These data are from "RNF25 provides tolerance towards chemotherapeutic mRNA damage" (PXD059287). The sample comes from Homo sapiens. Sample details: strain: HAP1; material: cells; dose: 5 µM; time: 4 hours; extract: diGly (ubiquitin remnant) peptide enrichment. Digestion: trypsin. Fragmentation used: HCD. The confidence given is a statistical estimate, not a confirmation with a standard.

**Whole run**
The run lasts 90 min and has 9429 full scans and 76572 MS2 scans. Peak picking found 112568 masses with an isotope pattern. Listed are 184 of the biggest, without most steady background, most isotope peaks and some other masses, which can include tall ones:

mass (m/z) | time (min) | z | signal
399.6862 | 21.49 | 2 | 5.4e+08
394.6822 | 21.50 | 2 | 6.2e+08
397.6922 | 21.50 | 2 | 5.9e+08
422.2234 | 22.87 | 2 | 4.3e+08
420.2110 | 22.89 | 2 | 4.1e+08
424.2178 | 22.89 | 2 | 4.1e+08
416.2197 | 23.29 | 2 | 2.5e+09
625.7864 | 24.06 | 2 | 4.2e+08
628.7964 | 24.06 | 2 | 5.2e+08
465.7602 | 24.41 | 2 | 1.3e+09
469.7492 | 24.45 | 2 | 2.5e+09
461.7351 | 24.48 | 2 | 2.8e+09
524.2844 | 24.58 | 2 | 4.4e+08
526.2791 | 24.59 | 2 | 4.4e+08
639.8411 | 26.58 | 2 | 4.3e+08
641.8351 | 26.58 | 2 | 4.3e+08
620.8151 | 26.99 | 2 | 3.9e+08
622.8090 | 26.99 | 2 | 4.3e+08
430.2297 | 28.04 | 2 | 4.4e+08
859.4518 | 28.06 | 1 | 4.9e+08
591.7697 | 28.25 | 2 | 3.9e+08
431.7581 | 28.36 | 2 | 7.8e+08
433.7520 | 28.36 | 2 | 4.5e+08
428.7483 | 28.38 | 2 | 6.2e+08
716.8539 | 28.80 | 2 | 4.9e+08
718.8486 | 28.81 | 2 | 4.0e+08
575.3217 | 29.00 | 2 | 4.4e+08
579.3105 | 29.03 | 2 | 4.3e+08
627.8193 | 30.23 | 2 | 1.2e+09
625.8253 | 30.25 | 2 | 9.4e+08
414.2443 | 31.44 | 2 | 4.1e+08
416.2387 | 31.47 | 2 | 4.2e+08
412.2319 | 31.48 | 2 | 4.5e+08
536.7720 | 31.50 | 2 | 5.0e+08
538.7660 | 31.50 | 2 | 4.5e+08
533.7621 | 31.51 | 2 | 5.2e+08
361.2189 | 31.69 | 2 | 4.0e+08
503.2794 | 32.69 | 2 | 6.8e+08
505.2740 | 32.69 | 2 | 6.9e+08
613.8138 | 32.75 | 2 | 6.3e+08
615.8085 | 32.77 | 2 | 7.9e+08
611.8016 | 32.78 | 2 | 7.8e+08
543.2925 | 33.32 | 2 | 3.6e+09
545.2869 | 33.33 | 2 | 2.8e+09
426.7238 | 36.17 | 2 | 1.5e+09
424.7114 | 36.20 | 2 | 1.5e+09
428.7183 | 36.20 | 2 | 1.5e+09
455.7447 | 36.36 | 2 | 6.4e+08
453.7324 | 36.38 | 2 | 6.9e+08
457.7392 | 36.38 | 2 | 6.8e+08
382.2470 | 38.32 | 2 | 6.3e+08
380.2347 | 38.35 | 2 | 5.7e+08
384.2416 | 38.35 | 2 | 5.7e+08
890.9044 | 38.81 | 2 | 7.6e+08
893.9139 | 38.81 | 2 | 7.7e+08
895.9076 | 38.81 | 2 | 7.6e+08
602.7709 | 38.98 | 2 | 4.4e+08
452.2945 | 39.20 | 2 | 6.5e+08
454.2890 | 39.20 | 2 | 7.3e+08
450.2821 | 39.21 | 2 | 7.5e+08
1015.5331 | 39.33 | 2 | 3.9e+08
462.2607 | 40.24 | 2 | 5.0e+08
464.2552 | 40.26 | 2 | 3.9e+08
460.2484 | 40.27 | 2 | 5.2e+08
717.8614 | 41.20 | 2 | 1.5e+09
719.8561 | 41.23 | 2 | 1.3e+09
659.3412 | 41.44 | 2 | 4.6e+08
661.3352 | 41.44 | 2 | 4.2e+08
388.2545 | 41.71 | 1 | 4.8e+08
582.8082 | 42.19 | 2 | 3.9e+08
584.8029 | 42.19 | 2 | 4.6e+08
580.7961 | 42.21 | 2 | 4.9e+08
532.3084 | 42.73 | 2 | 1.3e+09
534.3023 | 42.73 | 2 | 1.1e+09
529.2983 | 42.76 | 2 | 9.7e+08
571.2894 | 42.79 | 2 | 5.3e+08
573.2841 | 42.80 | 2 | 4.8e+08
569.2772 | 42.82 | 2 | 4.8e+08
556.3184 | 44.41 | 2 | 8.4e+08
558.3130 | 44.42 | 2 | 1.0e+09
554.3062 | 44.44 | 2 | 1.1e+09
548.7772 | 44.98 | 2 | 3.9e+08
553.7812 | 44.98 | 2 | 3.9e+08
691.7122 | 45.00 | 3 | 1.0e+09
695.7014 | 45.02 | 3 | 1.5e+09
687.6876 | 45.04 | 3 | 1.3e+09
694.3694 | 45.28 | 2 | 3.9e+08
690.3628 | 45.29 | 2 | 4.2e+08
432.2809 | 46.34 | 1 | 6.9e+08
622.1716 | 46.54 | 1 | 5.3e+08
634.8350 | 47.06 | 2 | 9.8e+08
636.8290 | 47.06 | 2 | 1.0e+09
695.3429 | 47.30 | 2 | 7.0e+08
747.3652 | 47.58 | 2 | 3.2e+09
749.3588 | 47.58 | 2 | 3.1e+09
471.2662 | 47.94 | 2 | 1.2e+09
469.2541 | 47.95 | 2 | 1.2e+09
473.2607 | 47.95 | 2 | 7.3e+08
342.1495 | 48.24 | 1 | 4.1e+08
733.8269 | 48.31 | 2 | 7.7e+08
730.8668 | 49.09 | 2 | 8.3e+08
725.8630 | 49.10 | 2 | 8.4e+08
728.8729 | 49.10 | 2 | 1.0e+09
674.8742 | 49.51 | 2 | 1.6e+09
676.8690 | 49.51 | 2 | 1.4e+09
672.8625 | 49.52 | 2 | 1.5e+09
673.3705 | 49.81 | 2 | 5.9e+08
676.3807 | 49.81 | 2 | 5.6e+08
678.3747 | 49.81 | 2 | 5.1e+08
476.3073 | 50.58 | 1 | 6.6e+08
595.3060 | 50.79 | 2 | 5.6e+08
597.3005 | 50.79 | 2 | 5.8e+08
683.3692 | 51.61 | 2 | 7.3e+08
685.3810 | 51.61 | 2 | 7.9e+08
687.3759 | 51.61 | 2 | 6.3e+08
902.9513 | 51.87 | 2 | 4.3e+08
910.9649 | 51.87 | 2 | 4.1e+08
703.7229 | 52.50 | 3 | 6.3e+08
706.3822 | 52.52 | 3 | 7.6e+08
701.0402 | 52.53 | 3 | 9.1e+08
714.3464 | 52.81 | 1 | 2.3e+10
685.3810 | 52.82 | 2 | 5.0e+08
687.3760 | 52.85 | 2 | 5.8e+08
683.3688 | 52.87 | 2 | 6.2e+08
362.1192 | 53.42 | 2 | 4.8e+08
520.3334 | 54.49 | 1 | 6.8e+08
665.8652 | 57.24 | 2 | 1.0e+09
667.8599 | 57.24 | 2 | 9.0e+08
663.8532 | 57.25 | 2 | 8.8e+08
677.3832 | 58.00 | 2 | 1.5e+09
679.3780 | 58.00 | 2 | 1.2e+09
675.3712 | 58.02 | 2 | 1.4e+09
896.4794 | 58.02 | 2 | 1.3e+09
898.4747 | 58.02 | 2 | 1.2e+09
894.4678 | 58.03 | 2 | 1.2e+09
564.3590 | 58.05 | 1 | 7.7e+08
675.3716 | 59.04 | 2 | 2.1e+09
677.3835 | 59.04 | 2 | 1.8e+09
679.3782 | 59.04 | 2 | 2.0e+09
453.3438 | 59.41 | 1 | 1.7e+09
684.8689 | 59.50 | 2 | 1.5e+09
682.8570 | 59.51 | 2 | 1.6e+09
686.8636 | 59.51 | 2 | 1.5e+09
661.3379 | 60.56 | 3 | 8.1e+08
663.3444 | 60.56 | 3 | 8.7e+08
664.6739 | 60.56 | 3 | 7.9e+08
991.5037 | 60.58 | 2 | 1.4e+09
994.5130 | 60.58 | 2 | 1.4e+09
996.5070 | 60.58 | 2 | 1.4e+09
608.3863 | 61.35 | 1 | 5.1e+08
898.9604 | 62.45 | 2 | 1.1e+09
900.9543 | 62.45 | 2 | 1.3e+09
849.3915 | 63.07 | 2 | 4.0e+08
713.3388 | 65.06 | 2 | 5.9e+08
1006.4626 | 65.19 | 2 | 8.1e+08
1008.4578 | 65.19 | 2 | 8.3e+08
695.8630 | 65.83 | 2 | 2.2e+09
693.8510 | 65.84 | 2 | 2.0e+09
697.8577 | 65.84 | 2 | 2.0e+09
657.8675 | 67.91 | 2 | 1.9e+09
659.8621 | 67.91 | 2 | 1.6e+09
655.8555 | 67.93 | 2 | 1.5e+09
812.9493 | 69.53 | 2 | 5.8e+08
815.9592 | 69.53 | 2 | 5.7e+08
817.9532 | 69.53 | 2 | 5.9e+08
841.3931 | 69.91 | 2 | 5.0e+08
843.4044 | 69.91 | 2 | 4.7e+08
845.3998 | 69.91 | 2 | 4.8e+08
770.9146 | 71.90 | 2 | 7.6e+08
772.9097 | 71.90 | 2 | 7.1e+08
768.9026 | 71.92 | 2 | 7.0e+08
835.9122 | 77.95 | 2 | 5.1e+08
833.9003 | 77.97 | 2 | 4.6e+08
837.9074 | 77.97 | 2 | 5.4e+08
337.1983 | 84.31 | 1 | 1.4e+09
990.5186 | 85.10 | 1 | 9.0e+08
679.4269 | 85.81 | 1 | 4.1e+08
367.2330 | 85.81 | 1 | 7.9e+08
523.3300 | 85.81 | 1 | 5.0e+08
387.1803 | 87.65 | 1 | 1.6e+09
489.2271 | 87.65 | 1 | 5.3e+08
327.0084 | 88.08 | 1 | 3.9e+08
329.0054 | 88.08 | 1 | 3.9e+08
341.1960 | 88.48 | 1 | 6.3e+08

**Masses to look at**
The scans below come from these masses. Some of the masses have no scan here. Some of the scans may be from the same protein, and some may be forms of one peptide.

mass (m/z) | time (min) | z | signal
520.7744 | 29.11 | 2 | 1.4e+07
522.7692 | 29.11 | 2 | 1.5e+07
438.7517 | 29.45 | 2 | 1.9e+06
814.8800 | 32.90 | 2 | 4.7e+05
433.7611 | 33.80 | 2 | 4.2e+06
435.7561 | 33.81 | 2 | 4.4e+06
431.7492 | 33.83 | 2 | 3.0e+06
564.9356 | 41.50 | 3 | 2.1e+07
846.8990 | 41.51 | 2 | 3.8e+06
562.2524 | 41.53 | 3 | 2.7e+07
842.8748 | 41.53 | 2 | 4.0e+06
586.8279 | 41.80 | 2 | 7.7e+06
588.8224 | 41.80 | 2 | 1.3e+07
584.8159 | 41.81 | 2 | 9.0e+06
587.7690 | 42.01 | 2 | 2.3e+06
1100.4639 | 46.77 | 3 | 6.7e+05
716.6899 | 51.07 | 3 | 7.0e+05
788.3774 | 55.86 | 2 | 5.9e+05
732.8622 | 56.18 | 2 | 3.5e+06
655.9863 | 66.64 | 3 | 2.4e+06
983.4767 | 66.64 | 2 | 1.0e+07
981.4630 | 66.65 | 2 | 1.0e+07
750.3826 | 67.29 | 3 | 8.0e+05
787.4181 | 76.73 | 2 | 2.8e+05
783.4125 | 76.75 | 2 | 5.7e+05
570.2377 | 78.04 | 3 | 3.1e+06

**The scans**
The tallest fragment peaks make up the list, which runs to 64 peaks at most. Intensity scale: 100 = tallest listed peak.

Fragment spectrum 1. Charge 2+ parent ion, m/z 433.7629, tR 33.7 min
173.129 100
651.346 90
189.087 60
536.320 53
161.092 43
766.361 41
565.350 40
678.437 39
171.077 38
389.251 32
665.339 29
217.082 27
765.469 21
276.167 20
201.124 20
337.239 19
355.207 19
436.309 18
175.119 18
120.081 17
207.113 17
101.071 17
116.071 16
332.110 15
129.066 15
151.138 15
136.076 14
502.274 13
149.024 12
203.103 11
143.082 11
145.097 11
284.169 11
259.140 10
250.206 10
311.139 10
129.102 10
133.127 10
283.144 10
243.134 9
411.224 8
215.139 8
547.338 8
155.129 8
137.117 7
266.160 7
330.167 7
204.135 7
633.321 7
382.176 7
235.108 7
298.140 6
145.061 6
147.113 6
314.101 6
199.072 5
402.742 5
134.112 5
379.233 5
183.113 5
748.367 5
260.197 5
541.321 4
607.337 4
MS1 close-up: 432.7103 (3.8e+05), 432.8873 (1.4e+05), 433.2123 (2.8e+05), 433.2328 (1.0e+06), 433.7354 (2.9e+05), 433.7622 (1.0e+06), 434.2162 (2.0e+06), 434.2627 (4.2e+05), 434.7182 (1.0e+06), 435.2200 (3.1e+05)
Proposed peptide: TSIEVSVK[+4.0251] - secure
Peaks accounted for: 151.138 -> y1 | 250.206 -> y2 | 337.239 -> y3 | 436.309 -> y4 | 565.350 -> y5 | 678.437 -> y6 | 765.469 -> y7 | 189.087 -> b2 | 133.127 -> y1-H2O | 134.112 -> y1-NH3 | 547.338 -> y5-H2O | 171.077 -> b2-H2O | 161.092 -> a2 | 330.167 -> int(SIE)

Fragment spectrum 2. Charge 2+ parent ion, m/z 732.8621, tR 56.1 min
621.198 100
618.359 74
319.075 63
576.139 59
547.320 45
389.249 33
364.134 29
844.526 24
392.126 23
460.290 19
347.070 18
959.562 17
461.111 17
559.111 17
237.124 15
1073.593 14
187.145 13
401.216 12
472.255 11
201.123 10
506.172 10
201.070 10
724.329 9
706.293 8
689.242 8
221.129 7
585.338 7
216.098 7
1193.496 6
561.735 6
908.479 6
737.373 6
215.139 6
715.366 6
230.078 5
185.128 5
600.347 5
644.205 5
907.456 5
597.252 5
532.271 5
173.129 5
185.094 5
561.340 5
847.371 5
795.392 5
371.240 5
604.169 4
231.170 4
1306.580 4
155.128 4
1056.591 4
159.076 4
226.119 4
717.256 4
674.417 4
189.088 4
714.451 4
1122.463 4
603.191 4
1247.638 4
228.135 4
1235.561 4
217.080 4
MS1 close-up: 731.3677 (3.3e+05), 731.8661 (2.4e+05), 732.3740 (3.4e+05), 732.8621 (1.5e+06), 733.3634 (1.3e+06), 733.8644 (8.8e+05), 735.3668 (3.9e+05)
Proposed peptide: C[+125.0477]YNDLLASAK[+114.0429]K - favoured; else C[+125.0477]YNDLLASAKK[+114.0429] - outside chance
Too few site-determining ions to place the modification firmly.
Peaks accounted for under the best match: 389.249 -> y2 | 460.290 -> y3 | 547.320 -> y4 | 618.359 -> y5 | 844.526 -> y7 | 959.562 -> y8 | 1073.593 -> y9 | 392.126 -> b2 | 506.172 -> b3 | 621.198 -> b4 | 847.371 -> b6 | 371.240 -> y2-H2O | 600.347 -> y5-H2O | 603.191 -> b4-H2O | 604.169 -> b4-NH3 | 717.256 -> b5-NH3 | 201.070 -> a1 | 364.134 -> a2 | 159.076 -> int(AS) | 185.128 -> int(LA) | 230.078 -> int(ND) | 401.216 -> int(SAK[+114.0429]) | 472.255 -> int(ASAK[+114.0429])

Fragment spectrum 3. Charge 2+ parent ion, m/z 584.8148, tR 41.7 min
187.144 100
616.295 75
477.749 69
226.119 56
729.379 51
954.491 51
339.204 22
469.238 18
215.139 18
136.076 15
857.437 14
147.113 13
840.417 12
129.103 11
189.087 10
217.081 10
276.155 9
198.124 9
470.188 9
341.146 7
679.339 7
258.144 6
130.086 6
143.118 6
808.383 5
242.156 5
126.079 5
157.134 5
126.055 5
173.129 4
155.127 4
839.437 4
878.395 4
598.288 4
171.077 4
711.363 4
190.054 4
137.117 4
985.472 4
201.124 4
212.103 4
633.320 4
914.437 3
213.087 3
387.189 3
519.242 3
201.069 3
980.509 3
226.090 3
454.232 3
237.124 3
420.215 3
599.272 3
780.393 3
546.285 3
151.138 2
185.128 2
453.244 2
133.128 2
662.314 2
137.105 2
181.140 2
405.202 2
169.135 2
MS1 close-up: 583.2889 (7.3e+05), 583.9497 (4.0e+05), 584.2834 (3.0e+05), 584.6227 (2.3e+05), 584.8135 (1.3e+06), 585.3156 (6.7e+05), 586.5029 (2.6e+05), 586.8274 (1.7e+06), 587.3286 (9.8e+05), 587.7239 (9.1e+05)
Proposed peptide: TLPQLPNEEK - secure
Peaks accounted for: 147.113 -> y1 | 276.155 -> y2 | 405.202 -> y3 | 519.242 -> y4 | 616.295 -> y5 | 729.379 -> y6 | 857.437 -> y7 | 954.491 -> y8 | 477.749 -> y8^2 | 215.139 -> b2 | 129.103 -> y1-H2O | 130.086 -> y1-NH3 | 258.144 -> y2-H2O | 387.189 -> y3-H2O | 598.288 -> y5-H2O | 599.272 -> y5-NH3 | 711.363 -> y6-H2O | 840.417 -> y7-NH3 | 420.215 -> y7-H2O^2 | 469.238 -> y8-NH3^2 | 187.144 -> a2 | 198.124 -> int(PQ-CO) | 212.103 -> int(PN) | 226.119 -> int(PQ) | 339.204 -> int(LPQ) | 341.146 -> int(PNE) | 453.244 -> int(QLPN) | 454.232 -> int(LPNE) | 470.188 -> int(PNEE) | 679.339 -> int(PQLPNE)

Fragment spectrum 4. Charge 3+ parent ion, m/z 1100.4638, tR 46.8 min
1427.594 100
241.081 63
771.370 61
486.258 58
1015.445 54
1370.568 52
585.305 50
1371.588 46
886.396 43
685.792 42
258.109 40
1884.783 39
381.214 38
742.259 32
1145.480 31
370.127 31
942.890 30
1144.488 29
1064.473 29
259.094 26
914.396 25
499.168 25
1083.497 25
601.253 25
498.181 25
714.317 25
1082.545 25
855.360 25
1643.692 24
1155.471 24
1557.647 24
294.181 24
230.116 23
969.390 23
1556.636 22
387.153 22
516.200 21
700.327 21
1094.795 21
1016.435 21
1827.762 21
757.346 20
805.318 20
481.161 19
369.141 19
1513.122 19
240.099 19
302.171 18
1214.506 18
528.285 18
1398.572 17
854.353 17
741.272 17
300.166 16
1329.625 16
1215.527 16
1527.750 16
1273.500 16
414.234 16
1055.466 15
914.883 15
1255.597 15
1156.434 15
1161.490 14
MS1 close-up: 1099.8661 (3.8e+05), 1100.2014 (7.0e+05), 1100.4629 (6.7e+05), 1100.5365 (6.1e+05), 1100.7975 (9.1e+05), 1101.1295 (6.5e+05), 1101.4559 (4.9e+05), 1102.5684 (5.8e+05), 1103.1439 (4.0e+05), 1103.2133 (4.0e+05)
Proposed peptide: QEEEQDLDGEK[+114.0429]GPSSEGPEEEDGEGFSFK - secure
Peaks accounted for: 294.181 -> y2 | 381.214 -> y3 | 528.285 -> y4 | 585.305 -> y5 | 771.370 -> y7 | 886.396 -> y8 | 1015.445 -> y9 | 1144.488 -> y10 | 1273.500 -> y11 | 1370.568 -> y12 | 685.792 -> y12^2 | 1427.594 -> y13 | 1556.636 -> y14 | 1643.692 -> y15 | 1827.762 -> y17 | 914.396 -> y17^2 | 1884.783 -> y18 | 942.890 -> y18^2 | 1214.506 -> y22^2 | 258.109 -> b2 | 387.153 -> b3 | 516.200 -> b4 | 1055.466 -> y19-NH3^2 | 1513.122 -> y27-NH3^2 | 240.099 -> b2-H2O | 241.081 -> b2-NH3 | 369.141 -> b3-H2O | 370.127 -> b3-NH3 | 498.181 -> b4-H2O | 499.168 -> b4-NH3 | 741.272 -> b6-H2O | 742.259 -> b6-NH3 | 854.353 -> b7-H2O | 969.390 -> b8-H2O | 1156.434 -> b10-NH3 | 1398.572 -> b11-NH3 | 230.116 -> a2 | 1094.795 -> precursor-NH3^3 | 259.094 -> int(EE) | 300.166 -> int(K[+114.0429]G) | 1557.647 -> y14+i

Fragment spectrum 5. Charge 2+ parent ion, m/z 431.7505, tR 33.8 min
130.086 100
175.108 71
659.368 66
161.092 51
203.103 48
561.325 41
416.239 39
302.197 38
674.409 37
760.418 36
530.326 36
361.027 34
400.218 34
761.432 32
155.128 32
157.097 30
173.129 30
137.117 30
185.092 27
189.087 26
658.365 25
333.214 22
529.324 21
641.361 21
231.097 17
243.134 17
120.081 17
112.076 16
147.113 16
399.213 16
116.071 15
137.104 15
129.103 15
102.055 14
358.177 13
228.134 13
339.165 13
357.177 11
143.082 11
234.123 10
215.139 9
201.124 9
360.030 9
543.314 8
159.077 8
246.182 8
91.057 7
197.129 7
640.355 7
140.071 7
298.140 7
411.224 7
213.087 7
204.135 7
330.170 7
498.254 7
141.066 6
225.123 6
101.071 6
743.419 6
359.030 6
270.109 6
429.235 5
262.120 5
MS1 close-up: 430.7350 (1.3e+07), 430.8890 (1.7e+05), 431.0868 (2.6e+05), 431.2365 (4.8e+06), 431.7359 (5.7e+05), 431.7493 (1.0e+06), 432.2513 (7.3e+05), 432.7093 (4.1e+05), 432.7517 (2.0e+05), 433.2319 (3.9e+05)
Against scan 1, the neutral mass is about 4.02 Da lighter. Recurring here: scan 1's b2. Moved by the same mass: scan 1's y1 to 147.113, y2 to 246.182, y3 to 333.214, y5 to 561.325, y6 to 674.409.
Proposed peptide: TSIEVSVK - secure
Peaks accounted for: 147.113 -> y1 | 246.182 -> y2 | 333.214 -> y3 | 561.325 -> y5 | 674.409 -> y6 | 189.087 -> b2 | 129.103 -> y1-H2O | 130.086 -> y1-NH3 | 543.314 -> y5-H2O | 161.092 -> a2 | 429.235 -> int(SIEV) | 102.055 -> Imm-E

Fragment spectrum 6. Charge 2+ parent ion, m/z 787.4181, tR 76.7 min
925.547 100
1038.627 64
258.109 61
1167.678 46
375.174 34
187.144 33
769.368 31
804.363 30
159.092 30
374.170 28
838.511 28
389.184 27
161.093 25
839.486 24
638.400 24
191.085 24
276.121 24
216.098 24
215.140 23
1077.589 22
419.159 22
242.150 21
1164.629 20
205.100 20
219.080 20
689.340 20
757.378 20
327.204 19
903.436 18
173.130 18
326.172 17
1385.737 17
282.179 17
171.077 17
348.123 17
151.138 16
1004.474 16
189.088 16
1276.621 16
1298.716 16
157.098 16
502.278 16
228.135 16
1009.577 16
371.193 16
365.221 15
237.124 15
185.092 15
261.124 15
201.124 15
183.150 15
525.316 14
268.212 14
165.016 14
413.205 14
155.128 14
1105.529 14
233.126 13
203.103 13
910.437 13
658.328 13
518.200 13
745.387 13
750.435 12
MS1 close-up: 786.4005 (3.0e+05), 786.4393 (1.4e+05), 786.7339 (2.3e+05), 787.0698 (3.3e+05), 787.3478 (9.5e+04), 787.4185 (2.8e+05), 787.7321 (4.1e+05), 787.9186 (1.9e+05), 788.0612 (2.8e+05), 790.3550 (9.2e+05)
Proposed peptide: TSSMEISSILQELK[+8.0142] - secure
Peaks accounted for: 155.128 -> y1 | 268.212 -> y2 | 525.316 -> y4 | 638.400 -> y5 | 838.511 -> y7 | 925.547 -> y8 | 1038.627 -> y9 | 1167.678 -> y10 | 1298.716 -> y11 | 189.088 -> b2 | 276.121 -> b3 | 171.077 -> b2-H2O | 258.109 -> b3-H2O | 518.200 -> b5-H2O | 161.093 -> a2 | 348.123 -> int(SME) | 371.193 -> int(LQE)

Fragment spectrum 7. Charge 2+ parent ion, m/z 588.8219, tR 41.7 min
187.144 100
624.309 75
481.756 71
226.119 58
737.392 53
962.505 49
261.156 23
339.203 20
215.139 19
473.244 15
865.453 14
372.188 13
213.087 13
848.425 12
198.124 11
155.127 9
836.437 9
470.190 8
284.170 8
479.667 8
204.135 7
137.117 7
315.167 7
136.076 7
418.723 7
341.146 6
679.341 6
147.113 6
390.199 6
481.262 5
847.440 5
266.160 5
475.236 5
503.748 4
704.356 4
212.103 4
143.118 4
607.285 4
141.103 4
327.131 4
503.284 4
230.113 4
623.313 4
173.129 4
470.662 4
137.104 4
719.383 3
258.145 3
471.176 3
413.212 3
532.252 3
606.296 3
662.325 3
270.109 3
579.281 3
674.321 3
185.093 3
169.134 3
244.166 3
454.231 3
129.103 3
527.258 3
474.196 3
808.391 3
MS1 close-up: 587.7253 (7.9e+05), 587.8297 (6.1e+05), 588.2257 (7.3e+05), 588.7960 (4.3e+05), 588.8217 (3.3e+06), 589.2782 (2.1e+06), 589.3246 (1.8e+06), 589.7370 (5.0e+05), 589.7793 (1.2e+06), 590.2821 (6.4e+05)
Against scan 3, the neutral mass is about 8.01 Da heavier. The peaks in common include that scan's b2. Shifted by that mass: scan 3's y1 to 155.127, y2 to 284.170, y3 to 413.212, y4 to 527.258, y5 to 624.309.
Proposed peptide: TLPQLPNEEK[+8.0142] - secure
Peaks accounted for: 155.127 -> y1 | 284.170 -> y2 | 413.212 -> y3 | 527.258 -> y4 | 624.309 -> y5 | 737.392 -> y6 | 865.453 -> y7 | 962.505 -> y8 | 481.756 -> y8^2 | 215.139 -> b2 | 137.117 -> y1-H2O | 266.160 -> y2-H2O | 606.296 -> y5-H2O | 607.285 -> y5-NH3 | 719.383 -> y6-H2O | 847.440 -> y7-H2O | 848.425 -> y7-NH3 | 473.244 -> y8-NH3^2 | 187.144 -> a2 | 198.124 -> int(PQ-CO) | 212.103 -> int(PN) | 226.119 -> int(PQ) | 339.203 -> int(LPQ) | 341.146 -> int(PNE) | 454.231 -> int(LPNE) | 470.190 -> int(PNEE) | 679.341 -> int(PQLPNE)

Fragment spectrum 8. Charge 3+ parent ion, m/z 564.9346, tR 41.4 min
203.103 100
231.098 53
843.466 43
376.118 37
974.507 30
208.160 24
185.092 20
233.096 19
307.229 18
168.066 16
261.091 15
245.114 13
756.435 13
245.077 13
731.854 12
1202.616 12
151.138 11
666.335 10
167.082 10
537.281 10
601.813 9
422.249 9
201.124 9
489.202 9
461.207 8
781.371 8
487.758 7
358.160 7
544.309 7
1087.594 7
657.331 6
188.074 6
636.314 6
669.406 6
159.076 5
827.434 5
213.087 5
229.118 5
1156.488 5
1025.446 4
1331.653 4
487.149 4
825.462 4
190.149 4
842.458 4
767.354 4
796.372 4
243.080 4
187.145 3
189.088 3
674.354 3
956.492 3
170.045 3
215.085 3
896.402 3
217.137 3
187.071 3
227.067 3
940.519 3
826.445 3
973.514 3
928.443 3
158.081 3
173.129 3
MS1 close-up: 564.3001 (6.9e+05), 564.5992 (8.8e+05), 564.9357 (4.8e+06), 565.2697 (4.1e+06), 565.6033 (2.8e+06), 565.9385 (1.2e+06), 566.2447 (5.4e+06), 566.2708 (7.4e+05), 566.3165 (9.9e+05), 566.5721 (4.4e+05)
Proposed peptide: TEMEDLMSSK[+4.0251]DDVGK[+4.0251] - secure
Peaks accounted for: 151.138 -> y1 | 208.160 -> y2 | 307.229 -> y3 | 537.281 -> y5 | 669.406 -> y6 | 756.435 -> y7 | 843.466 -> y8 | 974.507 -> y9 | 487.758 -> y9^2 | 1087.594 -> y10 | 1202.616 -> y11 | 601.813 -> y11^2 | 1331.653 -> y12 | 666.335 -> y12^2 | 731.854 -> y13^2 | 796.372 -> y14^2 | 231.098 -> b2 | 190.149 -> y2-H2O | 825.462 -> y8-H2O | 826.445 -> y8-NH3 | 956.492 -> y9-H2O | 657.331 -> y12-H2O^2 | 213.087 -> b2-H2O | 203.103 -> a2 | 201.124 -> int(DL-CO) | 227.067 -> int(ED-H2O) | 229.118 -> int(DL) | 233.096 -> int(EM-CO) | 243.080 -> int(EM-H2O) | 245.077 -> int(ED) | 261.091 -> int(EM) | 358.160 -> int(EDL) | 376.118 -> int(MED) | 489.202 -> int(MEDL)

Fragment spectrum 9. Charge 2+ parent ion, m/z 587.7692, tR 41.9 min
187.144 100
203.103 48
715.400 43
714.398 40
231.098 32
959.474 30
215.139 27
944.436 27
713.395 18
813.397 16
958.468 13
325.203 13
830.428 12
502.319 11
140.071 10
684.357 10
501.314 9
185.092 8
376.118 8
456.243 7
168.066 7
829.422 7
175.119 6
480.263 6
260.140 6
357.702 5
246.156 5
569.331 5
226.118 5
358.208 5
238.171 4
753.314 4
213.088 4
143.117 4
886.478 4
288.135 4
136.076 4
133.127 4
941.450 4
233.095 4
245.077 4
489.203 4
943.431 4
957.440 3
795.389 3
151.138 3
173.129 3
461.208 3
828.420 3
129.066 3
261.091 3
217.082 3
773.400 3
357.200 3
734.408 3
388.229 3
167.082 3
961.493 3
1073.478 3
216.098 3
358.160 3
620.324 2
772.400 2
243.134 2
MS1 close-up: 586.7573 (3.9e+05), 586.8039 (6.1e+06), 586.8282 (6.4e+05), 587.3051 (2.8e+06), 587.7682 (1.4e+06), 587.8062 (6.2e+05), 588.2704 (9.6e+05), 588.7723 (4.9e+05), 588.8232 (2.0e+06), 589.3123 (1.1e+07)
Relative to scan 8, this peptide measures about 518.26 Da lighter. Recurring here: scan 8's b2 and y1. Shifted by that mass: scan 8's y7 to 238.171 (y2 here), y8 to 325.203 (y3 here), y9 to 456.243 (y4 here), y10 to 569.331 (y5 here), y11 to 684.357 (y6 here).
Proposed peptide: TEMEDLMSSK[+4.0251] - secure
Peaks accounted for: 151.138 -> y1 | 238.171 -> y2 | 325.203 -> y3 | 456.243 -> y4 | 569.331 -> y5 | 684.357 -> y6 | 813.397 -> y7 | 944.436 -> y8 | 1073.478 -> y9 | 231.098 -> b2 | 133.127 -> y1-H2O | 795.389 -> y7-H2O | 213.088 -> b2-H2O | 203.103 -> a2 | 358.160 -> int(EDL) | 376.118 -> int(MED) | 489.203 -> int(MEDL)

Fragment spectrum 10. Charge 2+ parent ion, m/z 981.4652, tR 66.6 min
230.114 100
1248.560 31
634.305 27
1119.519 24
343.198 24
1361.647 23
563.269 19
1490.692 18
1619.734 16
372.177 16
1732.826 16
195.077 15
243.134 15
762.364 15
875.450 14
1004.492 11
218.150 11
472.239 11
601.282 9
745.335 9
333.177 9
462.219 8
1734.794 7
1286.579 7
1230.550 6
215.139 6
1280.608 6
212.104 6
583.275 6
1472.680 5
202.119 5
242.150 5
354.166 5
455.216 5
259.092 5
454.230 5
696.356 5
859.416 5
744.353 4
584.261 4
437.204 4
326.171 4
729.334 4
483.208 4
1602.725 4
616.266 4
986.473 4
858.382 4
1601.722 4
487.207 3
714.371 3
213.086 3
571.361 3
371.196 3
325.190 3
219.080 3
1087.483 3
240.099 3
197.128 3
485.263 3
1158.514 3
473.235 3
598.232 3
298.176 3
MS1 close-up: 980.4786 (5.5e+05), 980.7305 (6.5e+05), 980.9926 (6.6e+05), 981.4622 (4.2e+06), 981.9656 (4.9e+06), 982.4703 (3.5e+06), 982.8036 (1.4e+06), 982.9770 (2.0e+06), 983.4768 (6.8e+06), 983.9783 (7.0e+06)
Proposed peptide: TQLEELEDELQATEDAK - secure
Peaks accounted for: 218.150 -> y2 | 333.177 -> y3 | 462.219 -> y4 | 563.269 -> y5 | 634.305 -> y6 | 762.364 -> y7 | 875.450 -> y8 | 1004.492 -> y9 | 1119.519 -> y10 | 1248.560 -> y11 | 1361.647 -> y12 | 1490.692 -> y13 | 1619.734 -> y14 | 1732.826 -> y15 | 230.114 -> b2 | 343.198 -> b3 | 472.239 -> b4 | 601.282 -> b5 | 714.371 -> b6 | 1087.483 -> b9 | 744.353 -> y7-H2O | 745.335 -> y7-NH3 | 986.473 -> y9-H2O | 1230.550 -> y11-H2O | 616.266 -> y11-NH3^2 | 1472.680 -> y13-H2O | 1601.722 -> y14-H2O | 212.104 -> b2-H2O | 213.086 -> b2-NH3 | 325.190 -> b3-H2O | 326.171 -> b3-NH3 | 454.230 -> b4-H2O | 455.216 -> b4-NH3 | 583.275 -> b5-H2O | 584.261 -> b5-NH3 | 696.356 -> b6-H2O | 202.119 -> a2 | 215.139 -> int(LE-CO) | 242.150 -> int(QL) | 243.134 -> int(LE) | 259.092 -> int(EE) | 354.166 -> int(LEE-H2O) | 371.196 -> int(QLE) | 372.177 -> int(LEE) | 485.263 -> int(LEEL) | 487.207 -> int(ELED) | 1602.725 -> y14-H2O+i

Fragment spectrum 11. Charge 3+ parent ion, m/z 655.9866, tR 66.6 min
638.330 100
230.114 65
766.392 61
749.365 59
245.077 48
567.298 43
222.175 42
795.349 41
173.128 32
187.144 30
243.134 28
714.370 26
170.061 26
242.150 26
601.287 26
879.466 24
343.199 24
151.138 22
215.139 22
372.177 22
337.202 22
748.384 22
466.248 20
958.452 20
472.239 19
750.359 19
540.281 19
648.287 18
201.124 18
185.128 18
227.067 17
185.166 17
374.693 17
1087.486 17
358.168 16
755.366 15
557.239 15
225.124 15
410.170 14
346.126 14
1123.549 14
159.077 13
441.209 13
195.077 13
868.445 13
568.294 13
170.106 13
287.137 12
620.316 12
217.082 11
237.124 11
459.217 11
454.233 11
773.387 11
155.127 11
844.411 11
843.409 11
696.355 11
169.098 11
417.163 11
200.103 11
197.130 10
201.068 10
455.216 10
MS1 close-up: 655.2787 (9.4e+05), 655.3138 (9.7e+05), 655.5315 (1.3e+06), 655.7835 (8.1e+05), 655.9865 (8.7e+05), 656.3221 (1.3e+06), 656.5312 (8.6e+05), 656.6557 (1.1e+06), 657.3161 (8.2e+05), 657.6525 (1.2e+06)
Compared with scan 10, this peptide measures about 4.02 Da heavier. Shared peaks include scan 10's b2, b3, b4, b5, b6 and b9. Moved by the same mass: that scan's y2 to 222.175, y3 to 337.202, y4 to 466.248, y5 to 567.298, y6 to 638.330.
Proposed peptide: TQLEELEDELQATEDAK[+4.0251] - secure
Peaks accounted for: 151.138 -> y1 | 222.175 -> y2 | 337.202 -> y3 | 466.248 -> y4 | 567.298 -> y5 | 638.330 -> y6 | 766.392 -> y7 | 879.466 -> y8 | 1123.549 -> y10 | 230.114 -> b2 | 343.199 -> b3 | 472.239 -> b4 | 601.287 -> b5 | 714.370 -> b6 | 843.409 -> b7 | 958.452 -> b8 | 1087.486 -> b9 | 620.316 -> y6-H2O | 748.384 -> y7-H2O | 749.365 -> y7-NH3 | 374.693 -> y7-H2O^2 | 454.233 -> b4-H2O | 455.216 -> b4-NH3 | 696.355 -> b6-H2O | 200.103 -> int(QA) | 215.139 -> int(LE-CO) | 217.082 -> int(ED-CO) | 225.124 -> int(LE-H2O) | 227.067 -> int(ED-H2O) | 242.150 -> int(QL) | 243.134 -> int(LE) | 245.077 -> int(ED) | 346.126 -> int(TED) | 372.177 -> int(LEE) | 417.163 -> int(ATED) | 844.411 -> b7+i

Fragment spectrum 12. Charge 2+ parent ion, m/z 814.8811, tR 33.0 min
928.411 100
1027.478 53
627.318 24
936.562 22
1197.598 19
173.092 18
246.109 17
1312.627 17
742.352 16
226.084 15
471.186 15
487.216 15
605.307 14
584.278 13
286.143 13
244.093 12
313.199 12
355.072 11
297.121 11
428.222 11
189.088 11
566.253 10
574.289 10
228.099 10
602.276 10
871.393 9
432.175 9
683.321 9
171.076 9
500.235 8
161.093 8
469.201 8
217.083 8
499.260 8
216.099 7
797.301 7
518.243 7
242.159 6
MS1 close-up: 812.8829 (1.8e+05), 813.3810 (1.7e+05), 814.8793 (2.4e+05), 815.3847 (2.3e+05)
Proposed peptide: TSGADGLVGEDGAADASK[+8.0142] - secure
Peaks accounted for: 242.159 -> y2 | 313.199 -> y3 | 428.222 -> y4 | 499.260 -> y5 | 627.318 -> y7 | 742.352 -> y8 | 871.393 -> y9 | 928.411 -> y10 | 1027.478 -> y11 | 1197.598 -> y13 | 1312.627 -> y14 | 189.088 -> b2 | 246.109 -> b3 | 432.175 -> b5 | 602.276 -> b7 | 683.321 -> y15-H2O^2 | 171.076 -> b2-H2O | 228.099 -> b3-H2O | 471.186 -> b6-H2O | 584.278 -> b7-H2O | 161.093 -> a2 | 216.099 -> int(SGA) | 244.093 -> int(GAD) | 286.143 -> int(DGL)

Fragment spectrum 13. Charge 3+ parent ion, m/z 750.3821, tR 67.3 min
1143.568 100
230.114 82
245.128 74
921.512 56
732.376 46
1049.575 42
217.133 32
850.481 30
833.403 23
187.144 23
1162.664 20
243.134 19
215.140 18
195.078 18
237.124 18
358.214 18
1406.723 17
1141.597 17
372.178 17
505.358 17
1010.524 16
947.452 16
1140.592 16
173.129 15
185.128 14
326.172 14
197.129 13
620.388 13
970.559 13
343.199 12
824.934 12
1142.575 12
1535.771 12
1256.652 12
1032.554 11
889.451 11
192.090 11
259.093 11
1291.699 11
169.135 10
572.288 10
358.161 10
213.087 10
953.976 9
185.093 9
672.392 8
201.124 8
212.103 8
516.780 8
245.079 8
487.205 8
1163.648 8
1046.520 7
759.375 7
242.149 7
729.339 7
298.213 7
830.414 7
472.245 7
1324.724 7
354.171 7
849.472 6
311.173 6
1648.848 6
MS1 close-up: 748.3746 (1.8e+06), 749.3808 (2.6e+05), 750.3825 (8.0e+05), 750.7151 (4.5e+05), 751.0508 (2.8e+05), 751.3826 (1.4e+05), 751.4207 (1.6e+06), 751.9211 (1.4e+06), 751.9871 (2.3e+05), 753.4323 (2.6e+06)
Compared with scan 10, this peptide measures about 287.21 Da heavier. Shared peaks include scan 10's b2, b3 and b4. Moved by the same mass: that scan's y2 to 505.358 (y4 here), y3 to 620.388 (y5 here), y5 to 850.481 (y7 here), y6 to 921.512 (y8 here), y7 to 1049.575 (y9 here).
Proposed peptide: TQLEELEDELQATEDAK[+8.0142]LR[+10.0083] - secure
Peaks accounted for: 185.128 -> y1 | 298.213 -> y2 | 505.358 -> y4 | 620.388 -> y5 | 850.481 -> y7 | 921.512 -> y8 | 1049.575 -> y9 | 1162.664 -> y10 | 1291.699 -> y11 | 1406.723 -> y12 | 1535.771 -> y13 | 1648.848 -> y14 | 824.934 -> y14^2 | 889.451 -> y15^2 | 953.976 -> y16^2 | 1010.524 -> y17^2 | 230.114 -> b2 | 343.199 -> b3 | 472.245 -> b4 | 1032.554 -> y9-NH3 | 516.780 -> y9-NH3^2 | 759.375 -> y13-H2O^2 | 212.103 -> b2-H2O | 213.087 -> b2-NH3 | 326.172 -> b3-NH3 | 215.140 -> int(LE-CO) | 242.149 -> int(QL) | 243.134 -> int(LE) | 245.079 -> int(ED) | 259.093 -> int(EE) | 358.161 -> int(LED) | 372.178 -> int(LEE) | 487.205 -> int(ELED)

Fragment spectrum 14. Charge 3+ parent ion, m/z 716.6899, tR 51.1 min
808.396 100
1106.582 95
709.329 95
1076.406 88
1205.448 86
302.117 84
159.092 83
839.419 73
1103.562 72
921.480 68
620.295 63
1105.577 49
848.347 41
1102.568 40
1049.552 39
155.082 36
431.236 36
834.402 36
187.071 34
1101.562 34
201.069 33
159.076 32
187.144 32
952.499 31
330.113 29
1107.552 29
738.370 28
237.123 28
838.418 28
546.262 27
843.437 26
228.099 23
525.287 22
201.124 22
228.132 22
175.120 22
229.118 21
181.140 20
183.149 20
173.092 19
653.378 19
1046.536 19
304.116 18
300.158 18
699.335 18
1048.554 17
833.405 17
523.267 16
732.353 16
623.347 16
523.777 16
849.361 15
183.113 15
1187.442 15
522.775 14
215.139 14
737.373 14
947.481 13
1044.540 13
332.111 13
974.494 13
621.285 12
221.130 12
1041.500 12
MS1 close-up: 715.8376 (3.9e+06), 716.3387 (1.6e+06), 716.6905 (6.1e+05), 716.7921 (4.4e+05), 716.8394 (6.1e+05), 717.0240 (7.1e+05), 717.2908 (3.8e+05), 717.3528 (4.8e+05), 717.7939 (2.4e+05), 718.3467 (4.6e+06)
Proposed peptide: DALEK[+114.0429]NQQWLVYDQQR - secure
Peaks accounted for: 175.120 -> y1 | 431.236 -> y3 | 546.262 -> y4 | 709.329 -> y5 | 808.396 -> y6 | 921.480 -> y7 | 1107.552 -> y8 | 187.071 -> b2 | 300.158 -> b3 | 1041.500 -> b8 | 159.076 -> a2 | 159.092 -> Imm-W

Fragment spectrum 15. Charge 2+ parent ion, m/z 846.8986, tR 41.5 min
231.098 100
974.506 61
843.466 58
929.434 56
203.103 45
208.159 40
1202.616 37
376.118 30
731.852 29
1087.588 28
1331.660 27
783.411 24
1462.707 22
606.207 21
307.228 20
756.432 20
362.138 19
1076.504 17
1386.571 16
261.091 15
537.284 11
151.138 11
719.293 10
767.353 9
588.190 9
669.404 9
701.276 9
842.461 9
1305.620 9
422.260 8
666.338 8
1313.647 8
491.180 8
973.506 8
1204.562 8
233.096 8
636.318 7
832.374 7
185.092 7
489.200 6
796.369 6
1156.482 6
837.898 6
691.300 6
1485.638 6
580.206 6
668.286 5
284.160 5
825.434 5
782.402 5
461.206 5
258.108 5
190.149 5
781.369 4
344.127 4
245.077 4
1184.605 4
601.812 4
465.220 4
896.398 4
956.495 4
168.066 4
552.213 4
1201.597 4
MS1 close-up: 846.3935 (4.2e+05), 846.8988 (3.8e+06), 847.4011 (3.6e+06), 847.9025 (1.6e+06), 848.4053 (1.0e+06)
The same neutral mass as scan 8, in a different charge state and at about the same time. Shared peaks include that scan's y9, y10, y11, y11^2, y12, y12^2, y13^2 and y14^2.
Proposed peptide: TEMEDLMSSK[+4.0251]DDVGK[+4.0251] - secure
Peaks accounted for: 151.138 -> y1 | 208.159 -> y2 | 307.228 -> y3 | 537.284 -> y5 | 669.404 -> y6 | 756.432 -> y7 | 843.466 -> y8 | 974.506 -> y9 | 1087.588 -> y10 | 1202.616 -> y11 | 601.812 -> y11^2 | 1331.660 -> y12 | 666.338 -> y12^2 | 1462.707 -> y13 | 731.852 -> y13^2 | 796.369 -> y14^2 | 231.098 -> b2 | 362.138 -> b3 | 491.180 -> b4 | 606.207 -> b5 | 719.293 -> b6 | 1386.571 -> b12 | 1485.638 -> b13 | 190.149 -> y2-H2O | 956.495 -> y9-H2O | 1184.605 -> y11-H2O | 1313.647 -> y12-H2O | 344.127 -> b3-H2O | 701.276 -> b6-H2O | 203.103 -> a2 | 691.300 -> a6 | 837.898 -> precursor-H2O^2 | 233.096 -> int(EM-CO) | 245.077 -> int(ED) | 261.091 -> int(EM) | 376.118 -> int(MED) | 489.200 -> int(MEDL)

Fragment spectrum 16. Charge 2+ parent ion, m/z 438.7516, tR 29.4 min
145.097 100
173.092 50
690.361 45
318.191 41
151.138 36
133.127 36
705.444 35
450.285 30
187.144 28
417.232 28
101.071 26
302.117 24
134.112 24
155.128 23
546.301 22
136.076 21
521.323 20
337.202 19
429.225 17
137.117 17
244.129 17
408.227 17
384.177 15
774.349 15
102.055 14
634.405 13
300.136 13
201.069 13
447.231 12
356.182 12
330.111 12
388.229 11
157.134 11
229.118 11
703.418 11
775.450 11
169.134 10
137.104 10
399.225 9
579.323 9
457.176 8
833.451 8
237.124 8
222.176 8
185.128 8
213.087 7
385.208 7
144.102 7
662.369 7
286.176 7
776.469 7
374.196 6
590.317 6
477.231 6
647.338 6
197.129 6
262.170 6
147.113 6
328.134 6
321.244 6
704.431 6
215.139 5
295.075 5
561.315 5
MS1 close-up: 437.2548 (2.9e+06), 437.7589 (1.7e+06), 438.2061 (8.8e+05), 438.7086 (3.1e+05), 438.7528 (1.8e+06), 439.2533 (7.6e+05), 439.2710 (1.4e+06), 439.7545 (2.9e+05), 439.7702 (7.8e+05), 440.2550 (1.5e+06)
Proposed peptide: SPLELGEK[+4.0251] - favoured
Peaks accounted for: 151.138 -> y1 | 337.202 -> y3 | 450.285 -> y4 | 579.323 -> y5 | 133.127 -> y1-H2O | 134.112 -> y1-NH3 | 262.170 -> y2-H2O | 561.315 -> y5-H2O | 102.055 -> Imm-E

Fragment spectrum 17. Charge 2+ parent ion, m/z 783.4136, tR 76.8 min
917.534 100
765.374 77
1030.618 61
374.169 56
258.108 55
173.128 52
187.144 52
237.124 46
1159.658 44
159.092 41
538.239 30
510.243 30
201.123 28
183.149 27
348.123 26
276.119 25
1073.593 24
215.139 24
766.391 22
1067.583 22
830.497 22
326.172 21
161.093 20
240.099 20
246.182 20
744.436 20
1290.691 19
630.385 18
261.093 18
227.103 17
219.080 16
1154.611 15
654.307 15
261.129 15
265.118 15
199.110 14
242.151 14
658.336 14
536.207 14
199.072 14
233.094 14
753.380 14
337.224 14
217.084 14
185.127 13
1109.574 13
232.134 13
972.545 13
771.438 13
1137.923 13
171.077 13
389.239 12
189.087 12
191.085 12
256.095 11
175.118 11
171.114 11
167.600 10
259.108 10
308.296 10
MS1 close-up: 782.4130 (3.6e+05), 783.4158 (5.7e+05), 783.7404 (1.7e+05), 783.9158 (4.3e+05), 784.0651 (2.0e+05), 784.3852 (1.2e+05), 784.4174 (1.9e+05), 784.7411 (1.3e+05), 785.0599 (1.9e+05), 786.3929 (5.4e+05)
Compared with scan 6, the neutral mass is about 8.01 Da lighter. Recurring here: that scan's b2 and b3. Moved by the same mass: that scan's y5 to 630.385, y7 to 830.497, y8 to 917.534, y9 to 1030.618, y10 to 1159.658.
Proposed peptide: TSSMEISSILQELK - secure
Peaks accounted for: 389.239 -> y3 | 630.385 -> y5 | 830.497 -> y7 | 917.534 -> y8 | 1030.618 -> y9 | 1159.658 -> y10 | 1290.691 -> y11 | 189.087 -> b2 | 276.119 -> b3 | 536.207 -> b5 | 171.077 -> b2-H2O | 258.108 -> b3-H2O | 161.093 -> a2 | 348.123 -> int(SME)

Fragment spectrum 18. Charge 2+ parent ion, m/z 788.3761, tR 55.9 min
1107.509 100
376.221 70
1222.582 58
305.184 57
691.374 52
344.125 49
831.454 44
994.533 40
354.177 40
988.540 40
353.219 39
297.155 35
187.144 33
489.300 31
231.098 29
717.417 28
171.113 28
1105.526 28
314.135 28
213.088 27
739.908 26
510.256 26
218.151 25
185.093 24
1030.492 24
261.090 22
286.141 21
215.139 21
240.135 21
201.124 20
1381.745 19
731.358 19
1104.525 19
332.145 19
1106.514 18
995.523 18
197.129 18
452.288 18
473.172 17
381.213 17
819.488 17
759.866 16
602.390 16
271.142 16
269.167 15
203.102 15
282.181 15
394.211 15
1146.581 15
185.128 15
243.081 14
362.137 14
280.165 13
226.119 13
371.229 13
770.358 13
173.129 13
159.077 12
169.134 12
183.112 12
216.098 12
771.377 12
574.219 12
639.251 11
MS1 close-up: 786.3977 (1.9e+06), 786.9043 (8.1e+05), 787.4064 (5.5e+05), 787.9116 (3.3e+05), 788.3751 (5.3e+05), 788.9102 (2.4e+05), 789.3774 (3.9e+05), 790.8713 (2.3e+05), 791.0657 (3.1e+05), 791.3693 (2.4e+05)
Proposed peptide: [-17.0265]-QK[+114.0429]C[+125.0477]YNDLLASAK - probable
Peaks accounted for: 218.151 -> y2 | 305.184 -> y3 | 376.221 -> y4 | 489.300 -> y5 | 602.390 -> y6 | 717.417 -> y7 | 831.454 -> y8 | 994.533 -> y9 | 1222.582 -> y10 | 354.177 -> b2 | 201.124 -> y2-NH3

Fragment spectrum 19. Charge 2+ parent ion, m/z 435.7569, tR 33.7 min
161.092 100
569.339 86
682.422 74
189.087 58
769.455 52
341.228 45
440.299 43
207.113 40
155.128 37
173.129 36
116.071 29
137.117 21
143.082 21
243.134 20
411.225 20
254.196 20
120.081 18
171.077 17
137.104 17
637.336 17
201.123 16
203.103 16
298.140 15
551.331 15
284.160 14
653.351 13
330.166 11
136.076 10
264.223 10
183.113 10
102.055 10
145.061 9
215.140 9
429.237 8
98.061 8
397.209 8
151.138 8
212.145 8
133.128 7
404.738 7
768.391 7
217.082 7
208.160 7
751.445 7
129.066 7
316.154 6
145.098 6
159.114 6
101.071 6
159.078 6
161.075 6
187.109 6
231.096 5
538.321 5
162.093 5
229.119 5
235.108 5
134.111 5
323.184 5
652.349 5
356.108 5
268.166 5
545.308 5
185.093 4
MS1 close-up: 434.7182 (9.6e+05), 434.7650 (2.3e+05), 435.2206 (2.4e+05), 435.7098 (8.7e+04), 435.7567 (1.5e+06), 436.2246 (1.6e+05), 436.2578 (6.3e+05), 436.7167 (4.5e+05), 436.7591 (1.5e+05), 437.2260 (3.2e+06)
Compared with scan 5, the neutral mass is about 8.01 Da heavier. The peaks in common include scan 5's b2. Moved by the same mass: that scan's y1 to 155.128, y2 to 254.196, y3 to 341.228, y5 to 569.339, y6 to 682.422.
Proposed peptide: TSIEVSVK[+8.0142] - secure
Peaks accounted for: 155.128 -> y1 | 254.196 -> y2 | 341.228 -> y3 | 440.299 -> y4 | 569.339 -> y5 | 682.422 -> y6 | 769.455 -> y7 | 189.087 -> b2 | 137.117 -> y1-H2O | 551.331 -> y5-H2O | 751.445 -> y7-H2O | 171.077 -> b2-H2O | 284.160 -> b3-H2O | 161.092 -> a2 | 159.114 -> int(VS-CO) | 173.129 -> int(SI-CO) | 183.113 -> int(SI-H2O) | 187.109 -> int(VS) | 201.123 -> int(SI) | 215.140 -> int(IE-CO) | 229.119 -> int(EV) | 243.134 -> int(IE) | 330.166 -> int(SIE) | 429.237 -> int(SIEV) | 102.055 -> Imm-E | 162.093 -> a2+i

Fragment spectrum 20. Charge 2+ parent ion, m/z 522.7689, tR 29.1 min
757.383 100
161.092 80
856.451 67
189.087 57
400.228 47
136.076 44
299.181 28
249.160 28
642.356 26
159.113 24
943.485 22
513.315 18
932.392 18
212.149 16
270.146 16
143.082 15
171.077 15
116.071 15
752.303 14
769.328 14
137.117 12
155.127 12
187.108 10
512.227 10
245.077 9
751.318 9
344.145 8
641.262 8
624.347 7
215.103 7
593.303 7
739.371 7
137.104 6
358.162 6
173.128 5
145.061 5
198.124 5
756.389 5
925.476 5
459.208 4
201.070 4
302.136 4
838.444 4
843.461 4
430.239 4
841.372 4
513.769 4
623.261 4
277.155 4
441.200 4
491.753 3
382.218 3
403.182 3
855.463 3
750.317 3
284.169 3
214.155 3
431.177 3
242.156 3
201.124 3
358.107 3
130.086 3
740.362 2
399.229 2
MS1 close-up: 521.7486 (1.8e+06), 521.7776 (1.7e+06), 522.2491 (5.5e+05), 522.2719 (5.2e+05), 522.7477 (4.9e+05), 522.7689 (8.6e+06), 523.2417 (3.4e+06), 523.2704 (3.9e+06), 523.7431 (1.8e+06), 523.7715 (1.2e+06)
Proposed peptide: TSVDEITSGK[+8.0142] - secure
Peaks accounted for: 155.127 -> y1 | 212.149 -> y2 | 299.181 -> y3 | 400.228 -> y4 | 513.315 -> y5 | 642.356 -> y6 | 757.383 -> y7 | 856.451 -> y8 | 943.485 -> y9 | 189.087 -> b2 | 403.182 -> b4 | 137.117 -> y1-H2O | 382.218 -> y4-H2O | 624.347 -> y6-H2O | 739.371 -> y7-H2O | 740.362 -> y7-NH3 | 838.444 -> y8-H2O | 925.476 -> y9-H2O | 171.077 -> b2-H2O | 270.146 -> b3-H2O | 161.092 -> a2 | 513.769 -> precursor-H2O^2 | 145.061 -> int(SG) | 159.113 -> int(SV-CO) | 187.108 -> int(SV) | 215.103 -> int(VD) | 245.077 -> int(DE) | 302.136 -> int(SVD) | 344.145 -> int(VDE) | 358.162 -> int(DEI) | 431.177 -> int(SVDE) | 459.208 -> int(DEIT)

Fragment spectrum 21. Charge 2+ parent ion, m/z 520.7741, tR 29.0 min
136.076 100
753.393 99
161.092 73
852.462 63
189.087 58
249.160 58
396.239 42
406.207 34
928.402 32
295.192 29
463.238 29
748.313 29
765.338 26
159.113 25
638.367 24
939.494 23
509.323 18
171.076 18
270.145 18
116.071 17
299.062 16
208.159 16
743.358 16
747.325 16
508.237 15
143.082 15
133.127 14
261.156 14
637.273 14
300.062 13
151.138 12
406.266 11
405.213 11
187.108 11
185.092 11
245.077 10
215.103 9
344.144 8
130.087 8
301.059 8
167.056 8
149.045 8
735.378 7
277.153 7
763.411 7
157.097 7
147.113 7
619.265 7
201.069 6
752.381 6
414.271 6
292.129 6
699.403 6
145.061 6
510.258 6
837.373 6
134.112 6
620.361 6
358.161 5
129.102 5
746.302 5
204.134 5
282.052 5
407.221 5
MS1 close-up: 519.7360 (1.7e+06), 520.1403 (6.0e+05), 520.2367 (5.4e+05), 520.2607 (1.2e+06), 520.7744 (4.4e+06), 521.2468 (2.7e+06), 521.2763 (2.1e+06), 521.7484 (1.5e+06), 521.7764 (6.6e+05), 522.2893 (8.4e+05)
Relative to scan 20, this peptide measures about 3.99 Da lighter. Recurring here: scan 20's b2. Shifted by that mass: scan 20's y1 to 151.138, y2 to 208.159, y3 to 295.192, y4 to 396.239, y5 to 509.323.
Proposed peptide: TSVDEITSGK[+4.0251] - secure
Peaks accounted for: 151.138 -> y1 | 208.159 -> y2 | 295.192 -> y3 | 396.239 -> y4 | 509.323 -> y5 | 638.367 -> y6 | 753.393 -> y7 | 852.462 -> y8 | 939.494 -> y9 | 189.087 -> b2 | 133.127 -> y1-H2O | 134.112 -> y1-NH3 | 620.361 -> y6-H2O | 735.378 -> y7-H2O | 171.076 -> b2-H2O | 270.145 -> b3-H2O | 161.092 -> a2 | 145.061 -> int(SG) | 159.113 -> int(SV-CO) | 187.108 -> int(SV) | 215.103 -> int(VD) | 245.077 -> int(DE) | 344.144 -> int(VDE) | 358.161 -> int(DEI)

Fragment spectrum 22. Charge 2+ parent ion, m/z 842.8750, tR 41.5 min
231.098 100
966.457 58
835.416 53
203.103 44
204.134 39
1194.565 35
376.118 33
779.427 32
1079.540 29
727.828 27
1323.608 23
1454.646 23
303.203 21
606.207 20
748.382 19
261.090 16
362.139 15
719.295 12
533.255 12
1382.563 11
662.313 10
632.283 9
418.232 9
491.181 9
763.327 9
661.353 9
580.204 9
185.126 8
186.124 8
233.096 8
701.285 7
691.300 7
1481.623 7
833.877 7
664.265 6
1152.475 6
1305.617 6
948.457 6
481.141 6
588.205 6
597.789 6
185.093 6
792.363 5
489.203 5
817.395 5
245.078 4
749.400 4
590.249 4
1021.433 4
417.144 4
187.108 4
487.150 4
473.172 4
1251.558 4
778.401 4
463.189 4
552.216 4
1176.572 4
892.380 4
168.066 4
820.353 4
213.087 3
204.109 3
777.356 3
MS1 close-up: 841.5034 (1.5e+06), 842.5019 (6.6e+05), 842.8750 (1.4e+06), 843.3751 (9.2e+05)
Against scan 8, the neutral mass is about 8.05 Da lighter. Shared peaks include that scan's b2. Moved by the same mass: scan 8's y6 to 661.353, y7 to 748.382, y8 to 835.416, y9 to 966.457, y10 to 1079.540.
Proposed peptide: TEMEDLMSSKDDVGK - secure
Peaks accounted for: 204.134 -> y2 | 303.203 -> y3 | 418.232 -> y4 | 533.255 -> y5 | 661.353 -> y6 | 748.382 -> y7 | 835.416 -> y8 | 966.457 -> y9 | 1079.540 -> y10 | 1194.565 -> y11 | 597.789 -> y11^2 | 1323.608 -> y12 | 662.313 -> y12^2 | 1454.646 -> y13 | 727.828 -> y13^2 | 792.363 -> y14^2 | 231.098 -> b2 | 362.139 -> b3 | 491.181 -> b4 | 606.207 -> b5 | 719.295 -> b6 | 1382.563 -> b12 | 1481.623 -> b13 | 186.124 -> y2-H2O | 187.108 -> y2-NH3 | 817.395 -> y8-H2O | 948.457 -> y9-H2O | 1176.572 -> y11-H2O | 1305.617 -> y12-H2O | 213.087 -> b2-H2O | 473.172 -> b4-H2O | 588.205 -> b5-H2O | 701.285 -> b6-H2O | 203.103 -> a2 | 463.189 -> a4 | 691.300 -> a6 | 833.877 -> precursor-H2O^2 | 233.096 -> int(EM-CO) | 245.078 -> int(ED) | 261.090 -> int(EM) | 376.118 -> int(MED) | 489.203 -> int(MEDL)

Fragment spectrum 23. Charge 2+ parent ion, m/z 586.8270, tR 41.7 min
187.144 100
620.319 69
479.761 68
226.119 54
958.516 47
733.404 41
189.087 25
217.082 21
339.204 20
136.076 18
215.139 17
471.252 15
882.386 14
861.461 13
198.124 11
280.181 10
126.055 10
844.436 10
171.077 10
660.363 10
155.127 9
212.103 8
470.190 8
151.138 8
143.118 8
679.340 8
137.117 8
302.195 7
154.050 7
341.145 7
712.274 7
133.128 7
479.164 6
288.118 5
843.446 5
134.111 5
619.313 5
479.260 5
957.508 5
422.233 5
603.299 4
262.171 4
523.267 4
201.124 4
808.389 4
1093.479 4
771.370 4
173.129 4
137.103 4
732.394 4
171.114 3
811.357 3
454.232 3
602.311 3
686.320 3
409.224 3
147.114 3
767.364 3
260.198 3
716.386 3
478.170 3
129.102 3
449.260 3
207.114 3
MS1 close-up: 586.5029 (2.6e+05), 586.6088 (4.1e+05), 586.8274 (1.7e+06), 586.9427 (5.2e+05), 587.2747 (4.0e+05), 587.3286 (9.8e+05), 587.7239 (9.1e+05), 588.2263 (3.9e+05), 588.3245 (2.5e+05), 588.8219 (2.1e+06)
Relative to scan 3, the neutral mass is about 4.02 Da heavier. The peaks in common include that scan's b2. Shifted by that mass: scan 3's y1 to 151.138, y2 to 280.181, y3 to 409.224, y4 to 523.267, y5 to 620.319.
Proposed peptide: TLPQLPNEEK[+4.0251] - secure
Peaks accounted for: 151.138 -> y1 | 280.181 -> y2 | 409.224 -> y3 | 523.267 -> y4 | 620.319 -> y5 | 733.404 -> y6 | 861.461 -> y7 | 958.516 -> y8 | 479.761 -> y8^2 | 215.139 -> b2 | 133.128 -> y1-H2O | 134.111 -> y1-NH3 | 262.171 -> y2-H2O | 602.311 -> y5-H2O | 843.446 -> y7-H2O | 844.436 -> y7-NH3 | 471.252 -> y8-NH3^2 | 187.144 -> a2 | 198.124 -> int(PQ-CO) | 212.103 -> int(PN) | 226.119 -> int(PQ) | 339.204 -> int(LPQ) | 341.145 -> int(PNE) | 454.232 -> int(LPNE) | 470.190 -> int(PNEE) | 679.340 -> int(PQLPNE)

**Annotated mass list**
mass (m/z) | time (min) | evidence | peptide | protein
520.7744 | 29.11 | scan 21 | TSVDEITSGK[+4.0251] | CEP55
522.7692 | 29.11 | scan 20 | TSVDEITSGK[+8.0142] | CEP55
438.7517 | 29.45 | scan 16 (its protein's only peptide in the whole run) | SPLELGEK[+4.0251] (uncertain) | NAB2, if the peptide is right (rests on one peptide)
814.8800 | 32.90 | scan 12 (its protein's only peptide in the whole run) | TSGADGLVGEDGAADASK[+8.0142] | PRR12 (rests on one peptide)
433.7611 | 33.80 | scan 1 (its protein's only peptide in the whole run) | TSIEVSVK[+4.0251] | POU3F2 (or a close relative) (rests on one peptide)
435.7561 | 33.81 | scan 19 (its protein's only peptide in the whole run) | TSIEVSVK[+8.0142] | POU3F2 (or a close relative) (rests on one peptide)
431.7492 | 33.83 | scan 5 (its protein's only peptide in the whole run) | TSIEVSVK | POU3F2 (or a close relative) (rests on one peptide)
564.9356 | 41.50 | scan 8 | TEMEDLMSSK[+4.0251]DDVGK[+4.0251] | MYH9
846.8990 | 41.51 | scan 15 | TEMEDLMSSK[+4.0251]DDVGK[+4.0251] | MYH9
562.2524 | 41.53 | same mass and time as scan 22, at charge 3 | TEMEDLMSSKDDVGK | MYH9
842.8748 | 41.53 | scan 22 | TEMEDLMSSKDDVGK | MYH9
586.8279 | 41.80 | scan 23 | TLPQLPNEEK[+4.0251] | CEP170
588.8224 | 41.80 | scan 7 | TLPQLPNEEK[+8.0142] | CEP170
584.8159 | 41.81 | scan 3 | TLPQLPNEEK | CEP170
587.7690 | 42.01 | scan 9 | TEMEDLMSSK[+4.0251] | MYH9
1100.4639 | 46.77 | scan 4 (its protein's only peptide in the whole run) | QEEEQDLDGEK[+114.0429]GPSSEGPEEEDGEGFSFK | MXRA7 (rests on one peptide)
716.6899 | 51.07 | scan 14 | DALEK[+114.0429]NQQWLVYDQQR | CEP55
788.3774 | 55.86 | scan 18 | [-17.0265]-QK[+114.0429]C[+125.0477]YNDLLASAK | CEP55
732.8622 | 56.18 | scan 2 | C[+125.0477]YNDLLASAK[+114.0429]K (site uncertain) | CEP55
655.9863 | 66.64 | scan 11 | TQLEELEDELQATEDAK[+4.0251] | MYH9 (or a close relative)
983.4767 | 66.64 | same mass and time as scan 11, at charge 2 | TQLEELEDELQATEDAK[+4.0251] | MYH9 (or a close relative)
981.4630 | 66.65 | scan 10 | TQLEELEDELQATEDAK | MYH9 (or a close relative)
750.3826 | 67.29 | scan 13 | TQLEELEDELQATEDAK[+8.0142]LR[+10.0083] | MYH9 (or a close relative)
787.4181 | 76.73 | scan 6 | TSSMEISSILQELK[+8.0142] | CEP170 (or a close relative)
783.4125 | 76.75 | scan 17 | TSSMEISSILQELK | CEP170 (or a close relative)
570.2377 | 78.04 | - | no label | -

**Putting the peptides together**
- Scans 2, 14, 18, 20 and 21: 4 peptides of Centrosomal protein of 55 kDa (CEP55, Q53EZ4). These scans cover residues 39-48, 176-191 and 234-246 of its 464 residues.
- Scans 3, 6, 7, 17 and 23: 2 peptides of Centrosomal protein of 170 kDa (CEP170, Q5SW79). These scans cover residues 644-653 and 1468-1481 of its 1584 residues. 1 of the peptides could also come from a close relative.
- Scans 8, 9, 10, 11, 13, 15 and 22: 4 peptides of Myosin-9 (MYH9, P35579). These scans cover residues 1504-1518 and 1539-1557 of its 1960 residues. 2 of the peptides could also come from a close relative.